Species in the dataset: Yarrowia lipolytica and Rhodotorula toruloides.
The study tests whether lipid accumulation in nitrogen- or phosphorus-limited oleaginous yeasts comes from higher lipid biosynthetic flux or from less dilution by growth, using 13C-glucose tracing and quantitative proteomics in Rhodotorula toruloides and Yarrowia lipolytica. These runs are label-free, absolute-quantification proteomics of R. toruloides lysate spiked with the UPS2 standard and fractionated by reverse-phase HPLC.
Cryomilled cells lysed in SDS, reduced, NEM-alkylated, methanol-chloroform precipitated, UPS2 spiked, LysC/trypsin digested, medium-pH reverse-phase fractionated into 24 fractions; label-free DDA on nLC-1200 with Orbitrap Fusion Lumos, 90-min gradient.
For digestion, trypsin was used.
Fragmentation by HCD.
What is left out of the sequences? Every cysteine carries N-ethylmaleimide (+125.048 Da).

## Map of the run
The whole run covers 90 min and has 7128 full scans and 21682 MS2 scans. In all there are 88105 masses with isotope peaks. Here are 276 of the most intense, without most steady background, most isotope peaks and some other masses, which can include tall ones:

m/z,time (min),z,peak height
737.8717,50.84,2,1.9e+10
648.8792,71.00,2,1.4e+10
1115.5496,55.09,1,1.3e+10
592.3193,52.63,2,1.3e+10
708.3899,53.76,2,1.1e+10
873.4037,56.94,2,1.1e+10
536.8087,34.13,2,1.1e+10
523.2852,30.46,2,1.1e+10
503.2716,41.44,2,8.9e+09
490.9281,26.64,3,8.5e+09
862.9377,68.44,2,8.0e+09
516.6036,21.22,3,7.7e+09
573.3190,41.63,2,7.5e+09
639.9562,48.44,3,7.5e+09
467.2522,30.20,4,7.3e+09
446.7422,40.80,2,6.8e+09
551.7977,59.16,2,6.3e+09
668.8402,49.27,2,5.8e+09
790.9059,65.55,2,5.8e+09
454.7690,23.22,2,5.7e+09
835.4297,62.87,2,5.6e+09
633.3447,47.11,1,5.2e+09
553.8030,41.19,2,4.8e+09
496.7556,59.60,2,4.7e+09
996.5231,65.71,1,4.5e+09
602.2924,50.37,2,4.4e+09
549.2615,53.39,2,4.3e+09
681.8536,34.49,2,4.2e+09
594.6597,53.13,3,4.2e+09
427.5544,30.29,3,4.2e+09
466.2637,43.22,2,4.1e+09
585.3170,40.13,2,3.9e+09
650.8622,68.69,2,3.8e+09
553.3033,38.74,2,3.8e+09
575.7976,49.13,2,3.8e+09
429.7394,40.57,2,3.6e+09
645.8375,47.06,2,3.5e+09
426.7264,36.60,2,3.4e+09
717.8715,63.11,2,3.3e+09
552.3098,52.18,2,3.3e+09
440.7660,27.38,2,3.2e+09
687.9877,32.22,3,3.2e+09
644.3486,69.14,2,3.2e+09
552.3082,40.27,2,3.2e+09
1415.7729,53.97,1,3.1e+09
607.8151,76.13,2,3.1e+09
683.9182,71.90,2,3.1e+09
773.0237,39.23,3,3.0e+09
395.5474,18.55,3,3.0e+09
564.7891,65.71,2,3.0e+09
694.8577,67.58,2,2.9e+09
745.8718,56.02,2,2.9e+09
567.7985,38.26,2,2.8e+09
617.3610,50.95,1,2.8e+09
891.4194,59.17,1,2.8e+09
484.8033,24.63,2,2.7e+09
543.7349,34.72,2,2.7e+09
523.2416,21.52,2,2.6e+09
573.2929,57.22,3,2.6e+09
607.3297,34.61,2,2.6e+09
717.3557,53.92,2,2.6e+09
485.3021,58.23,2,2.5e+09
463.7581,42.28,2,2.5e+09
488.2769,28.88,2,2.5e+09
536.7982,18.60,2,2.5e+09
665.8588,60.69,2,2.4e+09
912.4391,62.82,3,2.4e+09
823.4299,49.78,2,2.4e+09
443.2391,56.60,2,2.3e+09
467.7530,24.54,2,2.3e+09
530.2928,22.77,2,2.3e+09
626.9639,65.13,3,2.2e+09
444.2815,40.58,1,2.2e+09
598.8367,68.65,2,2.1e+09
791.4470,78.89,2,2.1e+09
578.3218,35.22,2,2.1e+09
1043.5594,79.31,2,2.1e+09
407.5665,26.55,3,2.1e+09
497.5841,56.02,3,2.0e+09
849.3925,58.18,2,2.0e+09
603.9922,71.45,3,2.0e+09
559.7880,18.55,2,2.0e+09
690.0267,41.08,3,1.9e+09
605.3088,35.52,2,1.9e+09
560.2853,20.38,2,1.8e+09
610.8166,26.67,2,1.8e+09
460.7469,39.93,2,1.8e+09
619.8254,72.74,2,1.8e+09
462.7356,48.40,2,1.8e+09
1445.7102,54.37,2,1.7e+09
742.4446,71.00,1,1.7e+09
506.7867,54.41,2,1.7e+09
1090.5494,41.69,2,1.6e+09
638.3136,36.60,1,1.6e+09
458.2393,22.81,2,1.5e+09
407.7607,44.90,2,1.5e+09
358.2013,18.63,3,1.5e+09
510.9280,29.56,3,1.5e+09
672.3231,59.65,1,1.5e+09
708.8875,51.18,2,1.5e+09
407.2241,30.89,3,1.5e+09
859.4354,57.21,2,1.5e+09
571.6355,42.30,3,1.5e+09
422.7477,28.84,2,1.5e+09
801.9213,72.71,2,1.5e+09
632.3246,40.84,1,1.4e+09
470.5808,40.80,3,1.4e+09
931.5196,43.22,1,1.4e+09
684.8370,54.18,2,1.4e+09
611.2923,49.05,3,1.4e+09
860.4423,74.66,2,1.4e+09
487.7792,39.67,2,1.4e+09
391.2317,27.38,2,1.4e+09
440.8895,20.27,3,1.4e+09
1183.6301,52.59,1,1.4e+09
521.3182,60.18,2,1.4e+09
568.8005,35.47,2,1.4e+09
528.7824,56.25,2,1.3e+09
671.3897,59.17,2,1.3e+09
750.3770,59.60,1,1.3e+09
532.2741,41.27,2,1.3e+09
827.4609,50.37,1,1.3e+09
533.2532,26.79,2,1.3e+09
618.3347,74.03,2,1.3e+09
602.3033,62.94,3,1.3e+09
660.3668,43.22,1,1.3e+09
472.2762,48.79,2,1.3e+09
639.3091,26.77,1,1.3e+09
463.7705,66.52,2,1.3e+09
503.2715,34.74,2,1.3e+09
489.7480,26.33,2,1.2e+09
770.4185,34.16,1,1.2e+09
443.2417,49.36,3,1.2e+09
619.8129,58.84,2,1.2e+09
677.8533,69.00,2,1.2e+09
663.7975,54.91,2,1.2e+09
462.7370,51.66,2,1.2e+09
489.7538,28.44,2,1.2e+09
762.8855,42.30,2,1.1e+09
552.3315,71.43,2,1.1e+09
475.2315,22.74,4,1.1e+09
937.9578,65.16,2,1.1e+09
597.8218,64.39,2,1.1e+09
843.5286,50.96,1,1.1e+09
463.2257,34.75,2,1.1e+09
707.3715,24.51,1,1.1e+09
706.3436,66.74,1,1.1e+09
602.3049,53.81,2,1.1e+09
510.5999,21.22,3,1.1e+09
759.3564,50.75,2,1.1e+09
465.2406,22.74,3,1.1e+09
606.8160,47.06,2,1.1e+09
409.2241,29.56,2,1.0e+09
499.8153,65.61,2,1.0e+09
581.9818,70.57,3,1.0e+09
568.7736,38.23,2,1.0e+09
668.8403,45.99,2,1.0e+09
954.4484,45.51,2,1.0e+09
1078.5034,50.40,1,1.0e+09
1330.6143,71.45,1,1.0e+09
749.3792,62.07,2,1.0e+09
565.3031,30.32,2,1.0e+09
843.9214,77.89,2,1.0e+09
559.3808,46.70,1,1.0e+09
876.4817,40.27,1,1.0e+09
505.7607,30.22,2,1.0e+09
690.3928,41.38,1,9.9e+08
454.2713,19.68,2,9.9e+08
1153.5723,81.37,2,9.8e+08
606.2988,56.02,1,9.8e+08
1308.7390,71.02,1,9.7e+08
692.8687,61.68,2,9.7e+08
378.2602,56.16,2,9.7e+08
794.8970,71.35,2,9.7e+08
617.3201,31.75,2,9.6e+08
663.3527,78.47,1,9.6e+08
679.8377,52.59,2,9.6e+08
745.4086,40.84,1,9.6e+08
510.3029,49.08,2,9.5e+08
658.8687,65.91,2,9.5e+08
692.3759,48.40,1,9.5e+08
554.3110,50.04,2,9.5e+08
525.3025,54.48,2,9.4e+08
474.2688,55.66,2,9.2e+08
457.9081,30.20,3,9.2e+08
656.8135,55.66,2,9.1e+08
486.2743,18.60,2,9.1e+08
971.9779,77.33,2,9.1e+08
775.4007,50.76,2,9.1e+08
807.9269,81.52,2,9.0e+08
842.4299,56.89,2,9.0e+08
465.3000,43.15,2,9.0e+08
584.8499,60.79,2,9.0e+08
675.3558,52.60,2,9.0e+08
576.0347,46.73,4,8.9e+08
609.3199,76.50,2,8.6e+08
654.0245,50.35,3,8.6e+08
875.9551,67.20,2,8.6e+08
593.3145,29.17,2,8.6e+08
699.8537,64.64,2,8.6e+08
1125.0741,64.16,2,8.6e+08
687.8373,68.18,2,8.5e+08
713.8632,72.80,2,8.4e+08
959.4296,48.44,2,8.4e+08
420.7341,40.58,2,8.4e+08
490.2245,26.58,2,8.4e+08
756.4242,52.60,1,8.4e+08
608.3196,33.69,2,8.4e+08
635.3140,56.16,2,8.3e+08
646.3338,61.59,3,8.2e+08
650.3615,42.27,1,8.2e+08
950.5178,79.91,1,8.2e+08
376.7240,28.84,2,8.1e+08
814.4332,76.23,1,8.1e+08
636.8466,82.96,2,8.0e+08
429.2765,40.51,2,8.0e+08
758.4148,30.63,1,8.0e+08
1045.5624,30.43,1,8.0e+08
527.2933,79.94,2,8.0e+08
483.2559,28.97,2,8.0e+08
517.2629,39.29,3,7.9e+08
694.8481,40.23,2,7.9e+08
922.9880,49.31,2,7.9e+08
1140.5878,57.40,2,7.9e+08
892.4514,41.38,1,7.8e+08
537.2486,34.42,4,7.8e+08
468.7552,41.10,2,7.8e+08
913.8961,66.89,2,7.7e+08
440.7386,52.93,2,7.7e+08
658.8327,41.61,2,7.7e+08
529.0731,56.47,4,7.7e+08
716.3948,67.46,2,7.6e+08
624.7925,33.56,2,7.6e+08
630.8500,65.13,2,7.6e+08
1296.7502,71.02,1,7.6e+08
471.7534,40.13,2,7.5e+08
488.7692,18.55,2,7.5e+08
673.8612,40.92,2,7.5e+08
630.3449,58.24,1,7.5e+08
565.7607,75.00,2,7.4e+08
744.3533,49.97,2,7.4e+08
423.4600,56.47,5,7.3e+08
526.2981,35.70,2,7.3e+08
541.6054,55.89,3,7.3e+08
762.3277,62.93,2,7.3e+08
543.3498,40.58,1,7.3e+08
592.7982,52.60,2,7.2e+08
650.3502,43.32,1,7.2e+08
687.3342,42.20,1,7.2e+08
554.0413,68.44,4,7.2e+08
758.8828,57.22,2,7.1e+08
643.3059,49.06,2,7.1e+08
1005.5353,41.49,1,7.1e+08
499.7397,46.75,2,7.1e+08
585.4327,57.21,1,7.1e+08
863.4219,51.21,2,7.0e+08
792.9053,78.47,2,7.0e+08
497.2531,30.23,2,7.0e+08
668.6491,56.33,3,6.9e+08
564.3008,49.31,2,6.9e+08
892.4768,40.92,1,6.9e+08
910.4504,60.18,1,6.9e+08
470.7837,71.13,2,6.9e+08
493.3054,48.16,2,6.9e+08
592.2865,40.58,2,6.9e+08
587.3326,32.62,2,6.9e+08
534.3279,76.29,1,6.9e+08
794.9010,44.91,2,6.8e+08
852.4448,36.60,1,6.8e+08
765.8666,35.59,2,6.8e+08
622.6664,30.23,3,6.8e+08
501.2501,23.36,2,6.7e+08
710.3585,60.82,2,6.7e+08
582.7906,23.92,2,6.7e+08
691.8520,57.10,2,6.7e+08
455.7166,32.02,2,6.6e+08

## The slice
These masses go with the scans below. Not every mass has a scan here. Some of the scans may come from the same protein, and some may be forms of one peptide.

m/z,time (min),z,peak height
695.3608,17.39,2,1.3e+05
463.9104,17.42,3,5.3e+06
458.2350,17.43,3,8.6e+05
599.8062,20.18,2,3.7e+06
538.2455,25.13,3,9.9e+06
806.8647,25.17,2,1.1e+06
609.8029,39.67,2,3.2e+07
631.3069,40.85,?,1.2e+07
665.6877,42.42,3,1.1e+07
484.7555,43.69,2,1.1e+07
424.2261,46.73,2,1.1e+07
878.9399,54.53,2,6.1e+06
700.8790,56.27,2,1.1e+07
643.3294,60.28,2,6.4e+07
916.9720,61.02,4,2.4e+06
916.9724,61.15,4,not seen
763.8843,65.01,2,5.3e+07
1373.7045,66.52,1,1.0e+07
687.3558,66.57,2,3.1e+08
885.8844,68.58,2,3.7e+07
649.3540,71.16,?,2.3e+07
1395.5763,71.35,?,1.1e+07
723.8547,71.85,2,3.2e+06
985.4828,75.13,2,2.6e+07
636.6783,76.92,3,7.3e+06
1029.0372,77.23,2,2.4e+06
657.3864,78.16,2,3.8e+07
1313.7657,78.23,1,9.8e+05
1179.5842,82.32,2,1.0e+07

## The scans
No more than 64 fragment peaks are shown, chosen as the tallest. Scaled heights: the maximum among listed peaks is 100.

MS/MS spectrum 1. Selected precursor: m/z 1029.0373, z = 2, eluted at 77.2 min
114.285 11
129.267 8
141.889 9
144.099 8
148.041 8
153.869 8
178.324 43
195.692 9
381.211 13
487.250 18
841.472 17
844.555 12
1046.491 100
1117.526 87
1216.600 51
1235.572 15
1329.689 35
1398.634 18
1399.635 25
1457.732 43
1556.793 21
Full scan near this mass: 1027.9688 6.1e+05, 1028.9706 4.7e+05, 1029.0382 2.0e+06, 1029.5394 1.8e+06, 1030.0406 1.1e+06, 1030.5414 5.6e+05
ID: ISSGGVVQLVAPSAADEMGLR, 0.90
Protein: BY PROTMAP: gi|472582733|gb|EMS20404.1| WD repeat protein YBl104C-like protein [Rhodosporidium toruloides NP11] gi|647401987|emb|CDR48294.1| RHTO0S17e00584g1_1 [Rhodosporidium toruloides] (FGENESH: predicted gene_13.126, A0A0K3CPQ7)
Marked peaks: 841.472 b9 | 1046.491 y10 | 1117.526 y11 | 1216.600 y12 | 1329.689 y13 | 1457.732 y14 | 1556.793 y15

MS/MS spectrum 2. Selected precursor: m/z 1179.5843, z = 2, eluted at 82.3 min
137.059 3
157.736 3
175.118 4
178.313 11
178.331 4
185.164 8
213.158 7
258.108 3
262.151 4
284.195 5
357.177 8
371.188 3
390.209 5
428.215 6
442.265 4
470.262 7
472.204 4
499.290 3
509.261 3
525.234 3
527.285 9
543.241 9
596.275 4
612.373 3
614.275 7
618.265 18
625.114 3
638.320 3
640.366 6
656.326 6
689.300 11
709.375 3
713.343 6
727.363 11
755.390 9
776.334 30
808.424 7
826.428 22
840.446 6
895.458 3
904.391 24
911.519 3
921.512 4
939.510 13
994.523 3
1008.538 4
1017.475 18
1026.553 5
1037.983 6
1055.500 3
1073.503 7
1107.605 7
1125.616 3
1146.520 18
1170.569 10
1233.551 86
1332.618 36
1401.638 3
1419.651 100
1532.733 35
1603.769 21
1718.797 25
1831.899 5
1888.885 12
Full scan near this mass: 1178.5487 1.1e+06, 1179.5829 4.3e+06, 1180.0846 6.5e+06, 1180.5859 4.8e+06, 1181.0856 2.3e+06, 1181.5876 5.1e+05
ID: VIAGEGLDALSVSELQSACQSR, 0.99
Protein: Mitochondrial proton/calcium exchanger protein (FGENESH: predicted gene_7.365, A0A0K3CEH2)
Marked peaks: 175.118 y1 | 185.164 a2 | 213.158 b2 | 258.108 internal AGE | 262.151 y2 | 284.195 b3 | 357.177 internal GEGL | 390.209 y3 | 442.265 a5 | 470.262 b5 | 527.285 b6 | 612.373 a7 | 618.265 y4 | 640.366 b7 | 689.300 y5 | 755.390 b8 | 776.334 y6 | 808.424 b9-18 | 826.428 b9 | 904.391 y7 | 911.519 a10 | 921.512 b10-18 | 939.510 b10 | 1008.538 b11-18 | 1017.475 y8 | 1026.553 b11 | 1037.983 y19^2 | 1073.503 y20^2 | 1107.605 b12-18 | 1125.616 b12 | 1146.520 y9 | 1170.569 parent-18^2 | 1233.551 y10 | 1332.618 y11 | 1401.638 y12-18 | 1419.651 y12 | 1532.733 y13 | 1603.769 y14 | 1718.797 y15 | 1831.899 y16 | 1888.885 y17

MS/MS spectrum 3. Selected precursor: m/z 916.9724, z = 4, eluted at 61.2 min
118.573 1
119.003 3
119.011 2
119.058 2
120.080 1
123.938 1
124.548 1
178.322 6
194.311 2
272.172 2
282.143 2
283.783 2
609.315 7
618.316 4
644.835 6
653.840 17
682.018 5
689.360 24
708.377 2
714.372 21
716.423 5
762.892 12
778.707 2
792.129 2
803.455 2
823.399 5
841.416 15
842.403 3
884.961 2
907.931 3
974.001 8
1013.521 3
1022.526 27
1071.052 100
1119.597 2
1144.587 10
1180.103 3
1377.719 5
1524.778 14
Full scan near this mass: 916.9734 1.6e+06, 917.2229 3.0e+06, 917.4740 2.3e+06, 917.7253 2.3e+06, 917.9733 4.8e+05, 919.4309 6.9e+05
ID: RPSGASSPTPPSLAAFPPPSTPTAATTSGTASPPLHPR, 0.90
Protein: BY PROTMAP: gi|472584887|gb|EMS22462.1| PH domain containing protein [Rhodosporidium toruloides NP11] gi|647400978|emb|CDR46885.1| RHTO0S13e02916g1_1 [Rhodosporidium toruloides] (FGENESH: predicted gene_18.13, A0A0K3CVZ1)
Marked peaks: 120.080 immonium F | 272.172 y2 | 282.143 internal PPS | 609.315 b13-18^2 | 618.316 b13^2 | 644.835 b14-18^2 | 653.840 b14^2 | 682.018 y21^3 | 689.360 b15^2 | 714.372 y22^3 | 716.423 y6 | 762.892 b16^2 | 803.455 y7 | 823.399 b9-18 | 841.416 b9 | 974.001 y20^2 | 1013.521 y21-18^2 | 1022.526 y21^2 | 1071.052 y22^2 | 1119.597 y11 | 1144.587 y23^2 | 1180.103 y24^2 | 1377.719 b15 | 1524.778 b16

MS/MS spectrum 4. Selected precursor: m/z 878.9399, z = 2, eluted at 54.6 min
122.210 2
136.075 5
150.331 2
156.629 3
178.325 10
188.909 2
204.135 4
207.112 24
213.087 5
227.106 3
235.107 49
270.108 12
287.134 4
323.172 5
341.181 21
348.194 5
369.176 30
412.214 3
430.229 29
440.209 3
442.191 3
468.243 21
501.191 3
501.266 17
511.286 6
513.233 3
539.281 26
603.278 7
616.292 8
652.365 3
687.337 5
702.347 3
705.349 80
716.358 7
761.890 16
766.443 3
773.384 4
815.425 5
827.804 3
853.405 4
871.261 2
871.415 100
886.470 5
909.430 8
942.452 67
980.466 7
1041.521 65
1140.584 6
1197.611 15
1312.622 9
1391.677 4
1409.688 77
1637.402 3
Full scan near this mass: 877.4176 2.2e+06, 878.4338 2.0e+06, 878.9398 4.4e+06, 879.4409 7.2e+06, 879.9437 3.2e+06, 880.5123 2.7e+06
ID: AYIPDGVVAPSADAPEGK, 0.99
Protein: Alcohol acetyltransferase (AAT19DRAFT_13960, A0A2T0AAA6)
Marked peaks: 136.075 immonium Y | 204.135 y2 | 207.112 a2 | 213.087 internal PD | 235.107 b2 | 270.108 internal PDG | 348.194 b3 | 369.176 internal PDGV | 412.214 y4-18 | 430.229 y4 | 442.191 internal PSADA | 468.243 internal PDGVV | 501.266 y5 | 539.281 internal PDGVVA | 616.292 y6 | 687.337 y7 | 705.349 y15^2 | 716.358 b7 | 761.890 y16^2 | 815.425 b8 | 853.405 y9-18 | 871.415 y9 | 886.470 b9 | 942.452 y10 | 1041.521 y11 | 1140.584 y12 | 1197.611 y13 | 1391.677 y15-18 | 1409.688 y15

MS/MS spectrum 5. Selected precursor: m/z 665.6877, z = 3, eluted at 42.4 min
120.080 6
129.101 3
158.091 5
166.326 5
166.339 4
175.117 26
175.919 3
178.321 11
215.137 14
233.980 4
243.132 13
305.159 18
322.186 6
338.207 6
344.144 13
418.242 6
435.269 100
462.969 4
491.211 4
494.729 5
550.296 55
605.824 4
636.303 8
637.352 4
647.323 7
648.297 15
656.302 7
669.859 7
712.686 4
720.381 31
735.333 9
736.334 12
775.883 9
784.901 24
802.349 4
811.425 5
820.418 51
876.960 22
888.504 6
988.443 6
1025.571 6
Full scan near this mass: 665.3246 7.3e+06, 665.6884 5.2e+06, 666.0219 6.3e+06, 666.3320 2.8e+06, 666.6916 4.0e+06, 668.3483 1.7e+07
ID: ELIAETGAGQHGVATATVAAK, 0.90
Protein: Tryptophan synthase (B0I71DRAFT_163324, A0A1D8NPV5, Yarrowia lipolytica)
Marked peaks: 129.101 y1-18 | 215.137 a2 | 243.132 b2 | 322.186 y7-18^2 | 338.207 b3-18 | 605.824 y13^2 | 669.859 y15^2 | 720.381 y16^2 | 775.883 y17-18^2 | 784.901 y17^2 | 811.425 y18-18^2 | 820.418 y18^2 | 876.960 y19^2 | 888.504 y10 | 1025.571 y11

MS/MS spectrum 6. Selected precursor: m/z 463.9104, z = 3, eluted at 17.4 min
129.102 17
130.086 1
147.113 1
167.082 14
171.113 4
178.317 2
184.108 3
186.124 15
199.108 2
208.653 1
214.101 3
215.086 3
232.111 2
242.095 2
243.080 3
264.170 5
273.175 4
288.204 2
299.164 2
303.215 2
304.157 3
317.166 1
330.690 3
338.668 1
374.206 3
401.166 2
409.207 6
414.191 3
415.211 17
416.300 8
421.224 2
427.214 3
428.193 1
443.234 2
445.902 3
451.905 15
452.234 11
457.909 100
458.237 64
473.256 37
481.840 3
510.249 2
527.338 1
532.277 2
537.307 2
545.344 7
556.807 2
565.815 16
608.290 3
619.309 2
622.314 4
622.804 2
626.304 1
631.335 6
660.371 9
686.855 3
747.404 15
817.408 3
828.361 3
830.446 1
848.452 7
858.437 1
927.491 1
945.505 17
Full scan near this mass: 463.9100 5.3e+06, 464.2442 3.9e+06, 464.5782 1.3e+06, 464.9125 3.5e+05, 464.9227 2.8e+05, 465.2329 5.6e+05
ID: QMGKPTSDELRK, 0.99
Protein: Nuclear movement protein nudC (FGENESH: predicted gene_2.716, A0A0K3CER4)
Marked peaks: 129.102 y1-18 | 130.086 y1-17 | 147.113 y1 | 171.113 internal PT-28 | 186.124 internal GK | 199.108 internal PT | 208.653 y3^2 | 232.111 a2 | 242.095 b2-18 | 243.080 b2-17 | 264.170 y4-18^2 | 273.175 y4^2 | 303.215 y2 | 317.166 internal MGK | 330.690 y5^2 | 374.206 y6^2 | 401.166 internal PTSD | 414.191 b8-18^2 | 416.300 y3 | 421.224 y11^3 | 427.214 b4-18 | 457.909 parent-18^3 | 458.237 parent-17^3 | 473.256 y8^2 | 537.307 y9^2 | 545.344 y4 | 556.807 y10-18^2 | 565.815 y10^2 | 622.314 b11^2 | 626.304 b6-17 | 631.335 y11^2 | 660.371 y5 | 747.404 y6 | 828.361 b8-17 | 830.446 y7-18 | 848.452 y7 | 927.491 y8-18 | 945.505 y8

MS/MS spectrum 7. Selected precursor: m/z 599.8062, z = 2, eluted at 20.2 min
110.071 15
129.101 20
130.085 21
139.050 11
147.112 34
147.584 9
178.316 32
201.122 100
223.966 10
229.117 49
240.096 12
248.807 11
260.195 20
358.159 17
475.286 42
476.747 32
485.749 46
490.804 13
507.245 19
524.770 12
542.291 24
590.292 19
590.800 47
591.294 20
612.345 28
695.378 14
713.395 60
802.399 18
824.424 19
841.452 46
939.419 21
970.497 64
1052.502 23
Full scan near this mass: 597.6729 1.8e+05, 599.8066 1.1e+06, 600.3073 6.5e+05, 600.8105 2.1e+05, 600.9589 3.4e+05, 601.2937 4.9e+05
ID: DLEQTHSQIK, 0.99
Protein: RHTO0S24e01178g1_1 (RHTO0S_24e01178g, A0A061BML1)
Marked peaks: 110.071 immonium H | 129.101 y1-18 | 130.085 y1-17 | 147.112 y1 | 201.122 a2 | 229.117 b2 | 260.195 y2 | 358.159 b3 | 475.286 y4 | 476.747 y8-18^2 | 485.749 y8^2 | 542.291 y9^2 | 590.800 parent-18^2 | 591.294 parent-17^2 | 612.345 y5 | 695.378 y6-18 | 713.395 y6 | 824.424 y7-17 | 841.452 y7 | 939.419 b8 | 970.497 y8 | 1052.502 b9

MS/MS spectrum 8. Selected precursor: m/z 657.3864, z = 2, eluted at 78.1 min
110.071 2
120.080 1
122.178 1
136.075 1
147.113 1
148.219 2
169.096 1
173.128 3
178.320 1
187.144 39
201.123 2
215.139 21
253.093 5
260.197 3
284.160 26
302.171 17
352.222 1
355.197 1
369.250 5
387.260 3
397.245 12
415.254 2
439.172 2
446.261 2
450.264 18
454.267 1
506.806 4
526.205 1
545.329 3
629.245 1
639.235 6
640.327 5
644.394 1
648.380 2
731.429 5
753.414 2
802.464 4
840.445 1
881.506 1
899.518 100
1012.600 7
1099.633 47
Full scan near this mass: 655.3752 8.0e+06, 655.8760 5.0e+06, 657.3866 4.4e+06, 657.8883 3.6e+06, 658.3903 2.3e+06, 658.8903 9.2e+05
ID: TLSLPASVVADLK, 0.99
Protein: Alcohol acetyltransferase (AAT19DRAFT_13960, A0A2T0AAA6)
Marked peaks: 147.113 y1 | 169.096 internal PA | 173.128 internal LS-28 | 187.144 a2 | 201.123 internal LS | 215.139 b2 | 260.197 y2 | 284.160 b3-18 | 302.171 b3 | 355.197 internal PASV | 387.260 a4 | 397.245 b4-18 | 415.254 b4 | 446.261 y4 | 450.264 y9^2 | 454.267 internal PASVV | 506.806 y10^2 | 545.329 y5 | 644.394 y6 | 648.380 parent-18^2 | 731.429 y7 | 802.464 y8 | 881.506 y9-18 | 899.518 y9 | 1012.600 y10 | 1099.633 y11

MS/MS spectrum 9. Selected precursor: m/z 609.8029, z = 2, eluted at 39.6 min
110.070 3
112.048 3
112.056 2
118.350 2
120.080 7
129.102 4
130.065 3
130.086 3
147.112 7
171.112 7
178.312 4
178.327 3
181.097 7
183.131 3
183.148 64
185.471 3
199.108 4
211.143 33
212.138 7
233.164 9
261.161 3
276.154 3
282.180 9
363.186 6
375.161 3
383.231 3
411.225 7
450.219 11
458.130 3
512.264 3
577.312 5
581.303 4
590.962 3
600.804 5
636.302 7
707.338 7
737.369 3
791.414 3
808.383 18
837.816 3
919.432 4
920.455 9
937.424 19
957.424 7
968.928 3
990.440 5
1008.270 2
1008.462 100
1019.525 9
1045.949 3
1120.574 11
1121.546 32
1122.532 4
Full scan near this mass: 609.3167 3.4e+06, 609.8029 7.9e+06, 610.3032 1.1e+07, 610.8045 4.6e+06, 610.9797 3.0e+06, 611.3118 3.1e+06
ID: PLAETAWSSEK, 0.99
Protein: BY PROTMAP: gi|472582733|gb|EMS20404.1| WD repeat protein YBl104C-like protein [Rhodosporidium toruloides NP11] gi|647401987|emb|CDR48294.1| RHTO0S17e00584g1_1 [Rhodosporidium toruloides] (FGENESH: predicted gene_13.126, A0A0K3CPQ7)
Marked peaks: 129.102 y1-18 | 130.086 y1-17 | 147.112 y1 | 183.148 a2 | 211.143 b2 | 276.154 y2 | 282.180 b3 | 363.186 y3 | 383.231 a4 | 411.225 b4 | 450.219 y4 | 512.264 b5 | 600.804 parent-18^2 | 636.302 y5 | 707.338 y6 | 808.383 y7 | 937.424 y8 | 990.440 y9-18 | 1008.462 y9 | 1121.546 y10

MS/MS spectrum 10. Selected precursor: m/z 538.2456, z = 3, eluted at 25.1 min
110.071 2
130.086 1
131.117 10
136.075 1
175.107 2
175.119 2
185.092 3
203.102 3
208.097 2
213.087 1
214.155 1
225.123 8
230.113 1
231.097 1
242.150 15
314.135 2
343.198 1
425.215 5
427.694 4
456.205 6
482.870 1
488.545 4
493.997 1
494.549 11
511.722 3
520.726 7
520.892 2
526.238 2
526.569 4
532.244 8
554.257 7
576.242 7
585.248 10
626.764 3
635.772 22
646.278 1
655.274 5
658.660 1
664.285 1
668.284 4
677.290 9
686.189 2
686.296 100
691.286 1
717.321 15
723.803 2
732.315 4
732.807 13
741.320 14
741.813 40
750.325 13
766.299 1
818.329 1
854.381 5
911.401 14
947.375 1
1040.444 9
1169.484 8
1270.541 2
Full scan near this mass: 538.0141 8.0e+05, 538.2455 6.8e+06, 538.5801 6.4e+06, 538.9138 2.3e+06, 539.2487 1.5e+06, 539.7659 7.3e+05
ID: IQTTEEGHYESYR, 0.99
Protein: RHTO0S24e01178g1_1 (RHTO0S_24e01178g, A0A061BML1)
Marked peaks: 110.071 immonium H | 136.075 immonium Y | 175.107 internal TT-28 | 175.119 y1 | 185.092 internal TT-18 | 203.102 internal TT | 213.087 internal TE-18 | 214.155 a2 | 225.123 b2-17 | 230.113 internal QT | 231.097 internal TE | 242.150 b2 | 343.198 b3 | 425.215 y3 | 427.694 y6^2 | 456.205 y7^2 | 511.722 y8-18^2 | 520.726 y8^2 | 532.244 parent-18^3 | 554.257 y4 | 576.242 y9-18^2 | 585.248 y9^2 | 626.764 y10-18^2 | 635.772 y10^2 | 677.290 y11-18^2 | 686.296 y11^2 | 717.321 y5 | 741.320 y12-18^2 | 741.813 y12-17^2 | 750.325 y12^2 | 854.381 y6 | 911.401 y7 | 1040.444 y8 | 1169.484 y9 | 1270.541 y10

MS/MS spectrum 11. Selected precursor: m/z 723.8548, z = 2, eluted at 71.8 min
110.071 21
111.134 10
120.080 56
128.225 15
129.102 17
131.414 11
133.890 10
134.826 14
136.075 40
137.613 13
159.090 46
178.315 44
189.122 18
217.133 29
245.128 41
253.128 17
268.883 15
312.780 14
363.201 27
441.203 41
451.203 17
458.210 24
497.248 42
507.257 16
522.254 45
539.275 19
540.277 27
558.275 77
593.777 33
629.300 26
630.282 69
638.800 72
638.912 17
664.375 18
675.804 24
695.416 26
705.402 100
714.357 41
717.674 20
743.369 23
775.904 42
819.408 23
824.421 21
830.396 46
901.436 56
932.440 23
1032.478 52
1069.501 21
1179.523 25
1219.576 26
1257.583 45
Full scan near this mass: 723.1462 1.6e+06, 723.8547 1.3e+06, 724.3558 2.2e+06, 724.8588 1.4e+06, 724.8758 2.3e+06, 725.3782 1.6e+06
ID: GLPFMASIPNEDR, 0.99
Protein: Proteophosphoglycan ppg4 (FGENESH: predicted gene_2.508, A0A0K3C9B8)
Marked peaks: 120.080 immonium F | 630.282 y5 | 638.800 y11^2 | 743.369 y6 | 830.396 y7 | 901.436 y8 | 1032.478 y9

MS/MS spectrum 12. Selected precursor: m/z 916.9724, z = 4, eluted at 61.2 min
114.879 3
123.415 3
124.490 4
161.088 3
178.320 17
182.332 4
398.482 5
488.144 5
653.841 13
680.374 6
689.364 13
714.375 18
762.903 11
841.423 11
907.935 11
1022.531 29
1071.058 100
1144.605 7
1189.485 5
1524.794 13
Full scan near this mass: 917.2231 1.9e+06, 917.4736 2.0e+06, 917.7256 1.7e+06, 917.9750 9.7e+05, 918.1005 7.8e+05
The same precursor as scan 3 and at about the same time. Shared peaks include that scan's b14^2, b15^2, b16, b16^2, y21^2, y22^2, y22^3 and y23^2.
ID: RPSGASSPTPPSLAAFPPPSTPTAATTSGTASPPLHPR, 0.60
Protein: BY PROTMAP: gi|472584887|gb|EMS22462.1| PH domain containing protein [Rhodosporidium toruloides NP11] gi|647400978|emb|CDR46885.1| RHTO0S13e02916g1_1 [Rhodosporidium toruloides] (FGENESH: predicted gene_18.13, A0A0K3CVZ1), if the peptide is right
Marked peaks: 653.841 b14^2 | 689.364 b15^2 | 714.375 y22^3 | 762.903 b16^2 | 841.423 b9 | 1022.531 y21^2 | 1071.058 y22^2 | 1144.605 y23^2 | 1524.794 b16

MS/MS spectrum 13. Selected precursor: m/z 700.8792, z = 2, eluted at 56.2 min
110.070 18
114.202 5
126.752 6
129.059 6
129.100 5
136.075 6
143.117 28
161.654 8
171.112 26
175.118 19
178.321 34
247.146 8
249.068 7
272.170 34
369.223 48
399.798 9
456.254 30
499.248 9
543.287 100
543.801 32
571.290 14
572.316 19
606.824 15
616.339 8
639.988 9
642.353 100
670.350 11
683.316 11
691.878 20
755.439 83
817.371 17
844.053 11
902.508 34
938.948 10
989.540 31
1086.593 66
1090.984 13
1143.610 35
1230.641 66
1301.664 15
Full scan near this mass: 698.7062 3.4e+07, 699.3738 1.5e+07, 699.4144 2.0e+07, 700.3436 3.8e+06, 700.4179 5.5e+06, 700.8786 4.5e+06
ID: VASGPSFLVSSPPR, 0.99
Protein: RHTO0S08e01662g1_1 (RHTO0S_08e01662g, A0A061B1T8)
Marked peaks: 143.117 a2 | 171.112 b2 | 175.118 y1 | 272.170 y2 | 369.223 y3 | 456.254 y4 | 499.248 b6 | 543.287 y5 | 543.801 y10^2 | 572.316 y11^2 | 606.824 y12-18^2 | 642.353 y6 | 691.878 parent-18^2 | 755.439 y7 | 902.508 y8 | 989.540 y9 | 1086.593 y10 | 1143.610 y11 | 1230.641 y12 | 1301.664 y13

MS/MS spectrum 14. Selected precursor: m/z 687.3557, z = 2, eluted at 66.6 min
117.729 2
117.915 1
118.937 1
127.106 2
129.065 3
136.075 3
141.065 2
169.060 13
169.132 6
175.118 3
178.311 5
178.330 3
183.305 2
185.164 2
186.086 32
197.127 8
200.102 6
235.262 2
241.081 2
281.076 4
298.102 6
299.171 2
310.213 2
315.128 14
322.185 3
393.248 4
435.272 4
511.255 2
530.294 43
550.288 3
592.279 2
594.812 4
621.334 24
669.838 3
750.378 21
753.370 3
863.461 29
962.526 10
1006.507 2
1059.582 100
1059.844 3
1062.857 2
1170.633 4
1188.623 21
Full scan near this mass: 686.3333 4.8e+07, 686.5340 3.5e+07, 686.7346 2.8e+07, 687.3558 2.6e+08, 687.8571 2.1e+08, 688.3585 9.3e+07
ID: GQEPVLEGELFR, 0.99
Protein: Nuclear movement protein nudC (FGENESH: predicted gene_2.716, A0A0K3CER4)
Marked peaks: 169.060 b2-17 | 169.132 internal PV-28 | 175.118 y1 | 186.086 b2 | 197.127 internal PV | 298.102 b3-17 | 310.213 internal PVL | 315.128 b3 | 322.185 y2 | 435.272 y3 | 511.255 b5 | 530.294 y9^2 | 594.812 y10^2 | 621.334 y5 | 750.378 y6 | 753.370 b7 | 863.461 y7 | 962.526 y8 | 1059.582 y9 | 1170.633 y10-18 | 1188.623 y10

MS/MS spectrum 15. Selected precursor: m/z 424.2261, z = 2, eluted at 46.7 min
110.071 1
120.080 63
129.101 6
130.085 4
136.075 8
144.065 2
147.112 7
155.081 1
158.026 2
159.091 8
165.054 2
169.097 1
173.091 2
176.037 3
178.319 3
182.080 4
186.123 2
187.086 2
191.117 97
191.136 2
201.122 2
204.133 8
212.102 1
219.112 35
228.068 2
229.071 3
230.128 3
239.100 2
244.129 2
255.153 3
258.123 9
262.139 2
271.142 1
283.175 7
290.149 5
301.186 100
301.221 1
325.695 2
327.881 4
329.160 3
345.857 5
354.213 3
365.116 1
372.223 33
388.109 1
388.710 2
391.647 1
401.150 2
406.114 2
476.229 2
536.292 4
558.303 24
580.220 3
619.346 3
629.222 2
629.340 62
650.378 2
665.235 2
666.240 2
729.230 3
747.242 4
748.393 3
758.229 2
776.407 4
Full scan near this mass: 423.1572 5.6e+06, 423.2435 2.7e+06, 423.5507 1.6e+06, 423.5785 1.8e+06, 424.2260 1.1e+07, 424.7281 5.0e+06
ID: AFAWAPGK, 0.99
Protein: BY PROTMAP: gi|472582733|gb|EMS20404.1| WD repeat protein YBl104C-like protein [Rhodosporidium toruloides NP11] gi|647401987|emb|CDR48294.1| RHTO0S17e00584g1_1 [Rhodosporidium toruloides] (FGENESH: predicted gene_13.126, A0A0K3CPQ7)
Marked peaks: 120.080 immonium F | 129.101 y1-18 | 130.085 y1-17 | 147.112 y1 | 155.081 internal PG | 159.091 immonium W | 169.097 internal AP | 186.123 y2-18 | 191.117 a2 | 204.133 y2 | 219.112 b2 | 230.128 internal AW-28 | 258.123 internal AW | 271.142 y5-17^2 | 283.175 y3-18 | 290.149 b3 | 301.186 y3 | 329.160 internal AWA | 354.213 y4-18 | 372.223 y4 | 388.710 y7^2 | 476.229 b4 | 558.303 y5 | 629.340 y6 | 776.407 y7

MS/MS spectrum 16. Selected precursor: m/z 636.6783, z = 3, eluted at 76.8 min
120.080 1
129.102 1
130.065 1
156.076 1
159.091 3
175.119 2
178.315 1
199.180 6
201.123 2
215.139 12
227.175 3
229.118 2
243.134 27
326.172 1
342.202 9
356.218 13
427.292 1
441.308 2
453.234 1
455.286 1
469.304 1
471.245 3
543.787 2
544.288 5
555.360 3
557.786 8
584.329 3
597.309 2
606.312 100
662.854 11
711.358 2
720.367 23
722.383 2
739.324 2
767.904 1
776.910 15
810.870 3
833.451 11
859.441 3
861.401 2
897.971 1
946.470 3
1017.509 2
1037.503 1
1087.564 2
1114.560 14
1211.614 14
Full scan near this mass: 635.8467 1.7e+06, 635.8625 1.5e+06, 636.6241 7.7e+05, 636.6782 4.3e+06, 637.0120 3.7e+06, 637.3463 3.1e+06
ID: LEIIDLPPASHSAFLER, 0.50; alternatively LELIDLPPASHSAFLER, 0.50
The sequence fits with Ile and with Leu.
Protein: BY PROTMAP: gi|472582733|gb|EMS20404.1| WD repeat protein YBl104C-like protein [Rhodosporidium toruloides NP11] gi|647401987|emb|CDR48294.1| RHTO0S17e00584g1_1 [Rhodosporidium toruloides] (FGENESH: predicted gene_13.126, A0A0K3CPQ7)
Marked peaks (first sequence): 120.080 immonium F | 175.119 y1 | 199.180 internal II-28 | 201.123 internal ID-28 | 215.139 a2 | 227.175 internal II | 229.118 internal ID | 243.134 b2 | 326.172 internal DLP | 342.202 internal IID | 356.218 b3 | 441.308 a4 | 455.286 internal IIDL | 469.304 b4 | 471.245 internal EIID | 557.786 y10^2 | 584.329 b5 | 597.309 y11-18^2 | 606.312 y11^2 | 662.854 y12^2 | 711.358 y13-18^2 | 720.367 y13^2 | 722.383 y6 | 767.904 y14-18^2 | 776.910 y14^2 | 833.451 y15^2 | 859.441 y7 | 897.971 y16^2 | 946.470 y8 | 1017.509 y9 | 1114.560 y10 | 1211.614 y11

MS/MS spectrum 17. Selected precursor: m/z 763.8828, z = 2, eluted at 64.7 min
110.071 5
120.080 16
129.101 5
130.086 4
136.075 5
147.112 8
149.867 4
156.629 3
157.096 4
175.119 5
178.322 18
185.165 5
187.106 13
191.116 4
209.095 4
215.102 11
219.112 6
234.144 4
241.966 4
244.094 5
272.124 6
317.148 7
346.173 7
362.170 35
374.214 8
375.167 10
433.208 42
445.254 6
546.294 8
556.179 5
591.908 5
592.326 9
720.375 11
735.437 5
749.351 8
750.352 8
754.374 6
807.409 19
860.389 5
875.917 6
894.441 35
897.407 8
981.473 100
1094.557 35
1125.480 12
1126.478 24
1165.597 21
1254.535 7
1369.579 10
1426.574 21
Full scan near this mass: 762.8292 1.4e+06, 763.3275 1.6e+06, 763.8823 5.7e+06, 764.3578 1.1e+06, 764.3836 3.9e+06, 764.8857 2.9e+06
ID: DVFAISSSQFAAQR, 0.99
Protein: BY PROTMAP: gi|472582733|gb|EMS20404.1| WD repeat protein YBl104C-like protein [Rhodosporidium toruloides NP11] gi|647401987|emb|CDR48294.1| RHTO0S17e00584g1_1 [Rhodosporidium toruloides] (FGENESH: predicted gene_13.126, A0A0K3CPQ7)
Marked peaks: 120.080 immonium F | 175.119 y1 | 187.106 a2 | 191.116 internal FA-28 | 215.102 b2 | 219.112 internal FA | 362.170 b3 | 374.214 y3 | 433.208 b4 | 445.254 y4 | 546.294 b5 | 720.375 y6 | 807.409 y7 | 894.441 y8 | 981.473 y9 | 1094.557 y10 | 1165.597 y11

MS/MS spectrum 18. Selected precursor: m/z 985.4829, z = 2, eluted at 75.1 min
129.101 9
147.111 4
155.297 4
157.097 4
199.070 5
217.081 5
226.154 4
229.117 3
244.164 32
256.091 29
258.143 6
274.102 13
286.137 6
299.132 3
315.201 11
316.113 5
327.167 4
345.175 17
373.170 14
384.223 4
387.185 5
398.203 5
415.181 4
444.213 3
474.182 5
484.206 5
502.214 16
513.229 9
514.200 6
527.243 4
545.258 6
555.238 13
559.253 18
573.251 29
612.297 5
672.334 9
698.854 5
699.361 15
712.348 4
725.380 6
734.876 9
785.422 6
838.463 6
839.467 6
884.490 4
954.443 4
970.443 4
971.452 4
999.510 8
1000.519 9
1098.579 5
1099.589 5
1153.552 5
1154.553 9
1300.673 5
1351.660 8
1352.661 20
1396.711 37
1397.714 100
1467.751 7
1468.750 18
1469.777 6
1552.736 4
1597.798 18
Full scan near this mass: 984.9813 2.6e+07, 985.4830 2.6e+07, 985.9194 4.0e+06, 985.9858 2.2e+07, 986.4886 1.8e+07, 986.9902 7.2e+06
ID: no peptide assigned

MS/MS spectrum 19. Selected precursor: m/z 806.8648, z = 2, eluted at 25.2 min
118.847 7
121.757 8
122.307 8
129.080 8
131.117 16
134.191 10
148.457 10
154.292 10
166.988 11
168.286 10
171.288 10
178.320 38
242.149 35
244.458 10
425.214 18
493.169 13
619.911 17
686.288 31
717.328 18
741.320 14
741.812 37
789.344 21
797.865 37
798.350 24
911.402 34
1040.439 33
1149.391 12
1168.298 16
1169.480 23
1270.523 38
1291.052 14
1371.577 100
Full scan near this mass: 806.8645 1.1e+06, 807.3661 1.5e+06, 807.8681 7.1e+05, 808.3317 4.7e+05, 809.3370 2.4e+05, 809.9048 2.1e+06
The same neutral mass as scan 10, in a different charge state and at about the same time. The peaks in common include scan 10's b2, y3, y5, y7, y8, y9, y10 and y11^2.
ID: IQTTEEGHYESYR, 0.99
Protein: RHTO0S24e01178g1_1 (RHTO0S_24e01178g, A0A061BML1)
Marked peaks: 242.149 b2 | 425.214 y3 | 686.288 y11^2 | 717.328 y5 | 741.320 y12-18^2 | 741.812 y12-17^2 | 797.865 parent-18^2 | 798.350 parent-17^2 | 911.402 y7 | 1040.439 y8 | 1169.480 y9 | 1270.523 y10 | 1371.577 y11

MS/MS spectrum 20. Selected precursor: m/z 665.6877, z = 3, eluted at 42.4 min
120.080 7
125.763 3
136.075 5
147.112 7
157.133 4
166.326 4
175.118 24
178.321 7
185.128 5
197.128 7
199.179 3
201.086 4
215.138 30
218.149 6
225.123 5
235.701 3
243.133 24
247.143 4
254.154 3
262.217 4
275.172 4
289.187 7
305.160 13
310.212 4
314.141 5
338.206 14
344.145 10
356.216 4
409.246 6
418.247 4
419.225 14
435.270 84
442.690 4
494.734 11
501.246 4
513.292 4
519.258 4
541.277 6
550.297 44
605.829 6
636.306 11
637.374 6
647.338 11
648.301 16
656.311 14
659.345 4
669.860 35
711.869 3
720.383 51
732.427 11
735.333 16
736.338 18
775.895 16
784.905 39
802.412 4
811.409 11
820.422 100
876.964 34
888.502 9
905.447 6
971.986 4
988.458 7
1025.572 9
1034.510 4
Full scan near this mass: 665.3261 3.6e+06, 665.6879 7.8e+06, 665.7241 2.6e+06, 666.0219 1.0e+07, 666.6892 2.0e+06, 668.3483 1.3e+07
Same precursor as scan 5 and at about the same time. Recurring here: scan 5's b2, y11, y13^2, y15^2, y16^2, y17^2, y18^2 and y19^2.
ID: ELIAETGAGQHGVATATVAAK, 0.99
Protein: Tryptophan synthase (B0I71DRAFT_163324, A0A1D8NPV5, Yarrowia lipolytica)
Marked peaks: 147.112 y1 | 157.133 internal IA-28 | 185.128 internal IA | 201.086 internal AE | 215.138 a2 | 218.149 y2 | 225.123 b2-18 | 243.133 b2 | 289.187 y3 | 338.206 b3-18 | 356.216 b3 | 409.246 b4-18 | 513.292 y11^2 | 605.829 y13^2 | 669.860 y15^2 | 711.869 y16-17^2 | 720.383 y16^2 | 732.427 y8 | 775.895 y17-18^2 | 784.905 y17^2 | 811.409 y18-18^2 | 820.422 y18^2 | 876.964 y19^2 | 1025.572 y11

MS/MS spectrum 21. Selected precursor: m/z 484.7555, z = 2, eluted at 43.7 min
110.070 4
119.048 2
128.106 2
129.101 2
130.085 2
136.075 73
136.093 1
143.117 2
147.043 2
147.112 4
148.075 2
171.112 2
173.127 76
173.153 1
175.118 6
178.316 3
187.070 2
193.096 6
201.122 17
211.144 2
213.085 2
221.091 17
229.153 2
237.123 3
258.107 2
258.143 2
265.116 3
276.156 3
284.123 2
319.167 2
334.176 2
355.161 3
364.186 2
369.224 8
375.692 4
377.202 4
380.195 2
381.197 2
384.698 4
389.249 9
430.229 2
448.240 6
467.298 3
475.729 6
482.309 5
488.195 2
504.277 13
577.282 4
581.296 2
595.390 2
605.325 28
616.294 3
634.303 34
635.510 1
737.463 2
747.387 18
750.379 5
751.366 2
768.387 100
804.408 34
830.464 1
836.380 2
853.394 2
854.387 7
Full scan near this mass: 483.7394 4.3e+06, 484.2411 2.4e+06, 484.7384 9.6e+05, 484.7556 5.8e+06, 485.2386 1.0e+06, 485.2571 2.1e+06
ID: SIYTDITR, 0.80
Protein: BY PROTMAP: gi|472582733|gb|EMS20404.1| WD repeat protein YBl104C-like protein [Rhodosporidium toruloides NP11] gi|647401987|emb|CDR48294.1| RHTO0S17e00584g1_1 [Rhodosporidium toruloides] (FGENESH: predicted gene_13.126, A0A0K3CPQ7), if the peptide is right
Marked peaks: 136.075 immonium Y | 173.127 a2 | 175.118 y1 | 201.122 b2 | 237.123 internal YT-28 | 265.116 internal YT | 364.186 b3 | 375.692 y6-18^2 | 384.698 y6^2 | 389.249 y3 | 504.277 y4 | 605.325 y5 | 750.379 y6-18 | 751.366 y6-17 | 768.387 y6

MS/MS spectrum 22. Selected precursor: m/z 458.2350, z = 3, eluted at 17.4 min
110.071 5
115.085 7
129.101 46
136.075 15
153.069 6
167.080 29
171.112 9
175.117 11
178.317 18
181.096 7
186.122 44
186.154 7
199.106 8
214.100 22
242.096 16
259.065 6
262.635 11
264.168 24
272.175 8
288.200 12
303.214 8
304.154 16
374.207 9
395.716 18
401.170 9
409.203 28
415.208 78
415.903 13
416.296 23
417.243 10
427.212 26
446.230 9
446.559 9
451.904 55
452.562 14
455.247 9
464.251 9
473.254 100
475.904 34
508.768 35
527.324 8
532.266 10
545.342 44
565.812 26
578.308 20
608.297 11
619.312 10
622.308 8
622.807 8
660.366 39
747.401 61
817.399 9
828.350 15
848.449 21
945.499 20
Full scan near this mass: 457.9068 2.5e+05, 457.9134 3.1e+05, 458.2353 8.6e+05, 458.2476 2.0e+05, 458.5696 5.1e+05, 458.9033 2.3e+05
Relative to scan 6, the neutral mass is about 17.03 Da lighter. The peaks in common include scan 6's y4, y5, y6, y6^2, y7, y8, y8^2 and y10^2.
ID: [Gln->pyro-Glu]-QMGKPTSDELRK, 0.99
Protein: Nuclear movement protein nudC (FGENESH: predicted gene_2.716, A0A0K3CER4)
Marked peaks: 129.101 y1-18 | 264.168 y4-18^2 | 303.214 y2 | 374.207 y6^2 | 401.170 internal PTSD | 416.296 y3 | 452.562 parent-17^3 | 464.251 y8-18^2 | 473.254 y8^2 | 527.324 y4-18 | 545.342 y4 | 565.812 y10^2 | 660.366 y5 | 747.401 y6 | 828.350 b8 | 848.449 y7 | 945.499 y8

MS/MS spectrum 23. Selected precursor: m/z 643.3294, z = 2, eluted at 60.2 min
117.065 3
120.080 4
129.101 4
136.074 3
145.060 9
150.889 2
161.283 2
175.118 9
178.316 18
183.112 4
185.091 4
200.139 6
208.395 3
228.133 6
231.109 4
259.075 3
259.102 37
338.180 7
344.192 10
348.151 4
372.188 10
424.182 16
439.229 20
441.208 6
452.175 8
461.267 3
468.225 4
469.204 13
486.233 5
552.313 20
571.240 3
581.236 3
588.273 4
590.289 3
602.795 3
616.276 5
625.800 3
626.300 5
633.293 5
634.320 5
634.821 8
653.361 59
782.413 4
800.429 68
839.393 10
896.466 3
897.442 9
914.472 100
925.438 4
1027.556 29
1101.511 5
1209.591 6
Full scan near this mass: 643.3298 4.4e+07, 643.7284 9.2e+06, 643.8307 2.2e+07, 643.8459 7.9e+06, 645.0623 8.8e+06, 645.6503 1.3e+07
ID: SGNLNFTLTYR, 0.99
Protein: Alcohol acetyltransferase (AAT19DRAFT_13960, A0A2T0AAA6)
Marked peaks: 117.065 a2 | 120.080 immonium F | 136.074 immonium Y | 145.060 b2 | 175.118 y1 | 200.139 internal NL-28 | 228.133 internal NL | 231.109 a3 | 259.102 b3 | 338.180 y2 | 344.192 a4 | 372.188 b4 | 439.229 y3 | 468.225 b5-18 | 469.204 b5-17 | 486.233 b5 | 552.313 y4 | 616.276 b6-17 | 633.293 b6 | 634.320 parent-18^2 | 634.821 parent-17^2 | 653.361 y5 | 782.413 y6-18 | 800.429 y6 | 896.466 y7-18 | 897.442 y7-17 | 914.472 y7 | 1027.556 y8

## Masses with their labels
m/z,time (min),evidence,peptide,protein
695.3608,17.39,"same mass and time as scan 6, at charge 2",QMGKPTSDELRK,Nuclear movement protein nudC (A0A0K3CER4)
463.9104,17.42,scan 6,QMGKPTSDELRK,Nuclear movement protein nudC (A0A0K3CER4)
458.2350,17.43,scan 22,[Gln->pyro-Glu]-QMGKPTSDELRK,Nuclear movement protein nudC (A0A0K3CER4)
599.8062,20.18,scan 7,DLEQTHSQIK,RHTO0S24e01178g1_1 (A0A061BML1)
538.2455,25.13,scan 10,IQTTEEGHYESYR,RHTO0S24e01178g1_1 (A0A061BML1)
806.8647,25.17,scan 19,IQTTEEGHYESYR,RHTO0S24e01178g1_1 (A0A061BML1)
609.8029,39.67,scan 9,PLAETAWSSEK,BY PROTMAP: gi|472582733|gb|EMS20404.1| WD repeat protein YBl104C-like protein [Rhodosporidium toruloides NP11] gi|647401987|emb|CDR48294.1| RHTO0S17e00584g1_1 [Rhodosporidium toruloides] (A0A0K3CPQ7)
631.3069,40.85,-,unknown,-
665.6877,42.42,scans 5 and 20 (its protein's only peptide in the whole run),ELIAETGAGQHGVATATVAAK,Tryptophan synthase (A0A1D8NPV5) (rests on one peptide)
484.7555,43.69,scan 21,SIYTDITR (uncertain),"BY PROTMAP: gi|472582733|gb|EMS20404.1| WD repeat protein YBl104C-like protein [Rhodosporidium toruloides NP11] gi|647401987|emb|CDR48294.1| RHTO0S17e00584g1_1 [Rhodosporidium toruloides] (A0A0K3CPQ7), if the peptide is right"
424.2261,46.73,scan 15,AFAWAPGK,BY PROTMAP: gi|472582733|gb|EMS20404.1| WD repeat protein YBl104C-like protein [Rhodosporidium toruloides NP11] gi|647401987|emb|CDR48294.1| RHTO0S17e00584g1_1 [Rhodosporidium toruloides] (A0A0K3CPQ7)
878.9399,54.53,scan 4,AYIPDGVVAPSADAPEGK,Alcohol acetyltransferase (A0A2T0AAA6)
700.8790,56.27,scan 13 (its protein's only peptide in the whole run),VASGPSFLVSSPPR,RHTO0S08e01662g1_1 (A0A061B1T8) (rests on one peptide)
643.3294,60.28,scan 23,SGNLNFTLTYR,Alcohol acetyltransferase (A0A2T0AAA6)
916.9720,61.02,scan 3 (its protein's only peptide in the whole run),RPSGASSPTPPSLAAFPPPSTPTAATTSGTASPPLHPR,BY PROTMAP: gi|472584887|gb|EMS22462.1| PH domain containing protein [Rhodosporidium toruloides NP11] gi|647400978|emb|CDR46885.1| RHTO0S13e02916g1_1 [Rhodosporidium toruloides] (A0A0K3CVZ1) (rests on one peptide)
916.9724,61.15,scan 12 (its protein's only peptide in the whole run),RPSGASSPTPPSLAAFPPPSTPTAATTSGTASPPLHPR (uncertain),"BY PROTMAP: gi|472584887|gb|EMS22462.1| PH domain containing protein [Rhodosporidium toruloides NP11] gi|647400978|emb|CDR46885.1| RHTO0S13e02916g1_1 [Rhodosporidium toruloides] (A0A0K3CVZ1), if the peptide is right (rests on one peptide)"
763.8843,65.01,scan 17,DVFAISSSQFAAQR,BY PROTMAP: gi|472582733|gb|EMS20404.1| WD repeat protein YBl104C-like protein [Rhodosporidium toruloides NP11] gi|647401987|emb|CDR48294.1| RHTO0S17e00584g1_1 [Rhodosporidium toruloides] (A0A0K3CPQ7)
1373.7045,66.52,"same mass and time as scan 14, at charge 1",GQEPVLEGELFR,Nuclear movement protein nudC (A0A0K3CER4)
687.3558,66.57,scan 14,GQEPVLEGELFR,Nuclear movement protein nudC (A0A0K3CER4)
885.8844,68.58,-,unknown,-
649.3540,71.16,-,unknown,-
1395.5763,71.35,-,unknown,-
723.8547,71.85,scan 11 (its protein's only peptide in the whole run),GLPFMASIPNEDR,Proteophosphoglycan ppg4 (A0A0K3C9B8) (rests on one peptide)
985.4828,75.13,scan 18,unknown,-
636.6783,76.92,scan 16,LEIIDLPPASHSAFLER (I or L uncertain),BY PROTMAP: gi|472582733|gb|EMS20404.1| WD repeat protein YBl104C-like protein [Rhodosporidium toruloides NP11] gi|647401987|emb|CDR48294.1| RHTO0S17e00584g1_1 [Rhodosporidium toruloides] (A0A0K3CPQ7)
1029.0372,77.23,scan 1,ISSGGVVQLVAPSAADEMGLR,BY PROTMAP: gi|472582733|gb|EMS20404.1| WD repeat protein YBl104C-like protein [Rhodosporidium toruloides NP11] gi|647401987|emb|CDR48294.1| RHTO0S17e00584g1_1 [Rhodosporidium toruloides] (A0A0K3CPQ7)
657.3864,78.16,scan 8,TLSLPASVVADLK,Alcohol acetyltransferase (A0A2T0AAA6)
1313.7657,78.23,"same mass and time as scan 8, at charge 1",TLSLPASVVADLK,Alcohol acetyltransferase (A0A2T0AAA6)
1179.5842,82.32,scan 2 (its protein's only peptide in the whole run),VIAGEGLDALSVSELQSACQSR,Mitochondrial proton/calcium exchanger protein (A0A0K3CEH2) (rests on one peptide)

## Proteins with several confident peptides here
- Scans 1, 9, 15, 16 and 17: 5 peptides of BY PROTMAP: gi|472582733|gb|EMS20404.1| WD repeat protein YBl104C-like protein [Rhodosporidium toruloides NP11] gi|647401987|emb|CDR48294.1| RHTO0S17e00584g1_1 [Rhodosporidium toruloides] (FGENESH: predicted gene_13.126, A0A0K3CPQ7). These scans cover residues 60-67, 319-329, 441-457, 551-571 and 709-722 of its 1091 residues. Scan 21 may belong here too.
- Scans 4, 8 and 23: 3 peptides of Alcohol acetyltransferase (AAT19DRAFT_13960, A0A2T0AAA6). These scans cover residues 227-239, 339-356 and 420-430 of its 470 residues.
- Scans 6, 14 and 22: 2 peptides of Nuclear movement protein nudC (FGENESH: predicted gene_2.716, A0A0K3CER4). These scans cover residues 78-89 and 163-174 of its 196 residues.
- Scans 7, 10 and 19: 2 peptides of RHTO0S24e01178g1_1 (RHTO0S_24e01178g, A0A061BML1). These scans cover residues 275-287 and 348-357 of its 385 residues.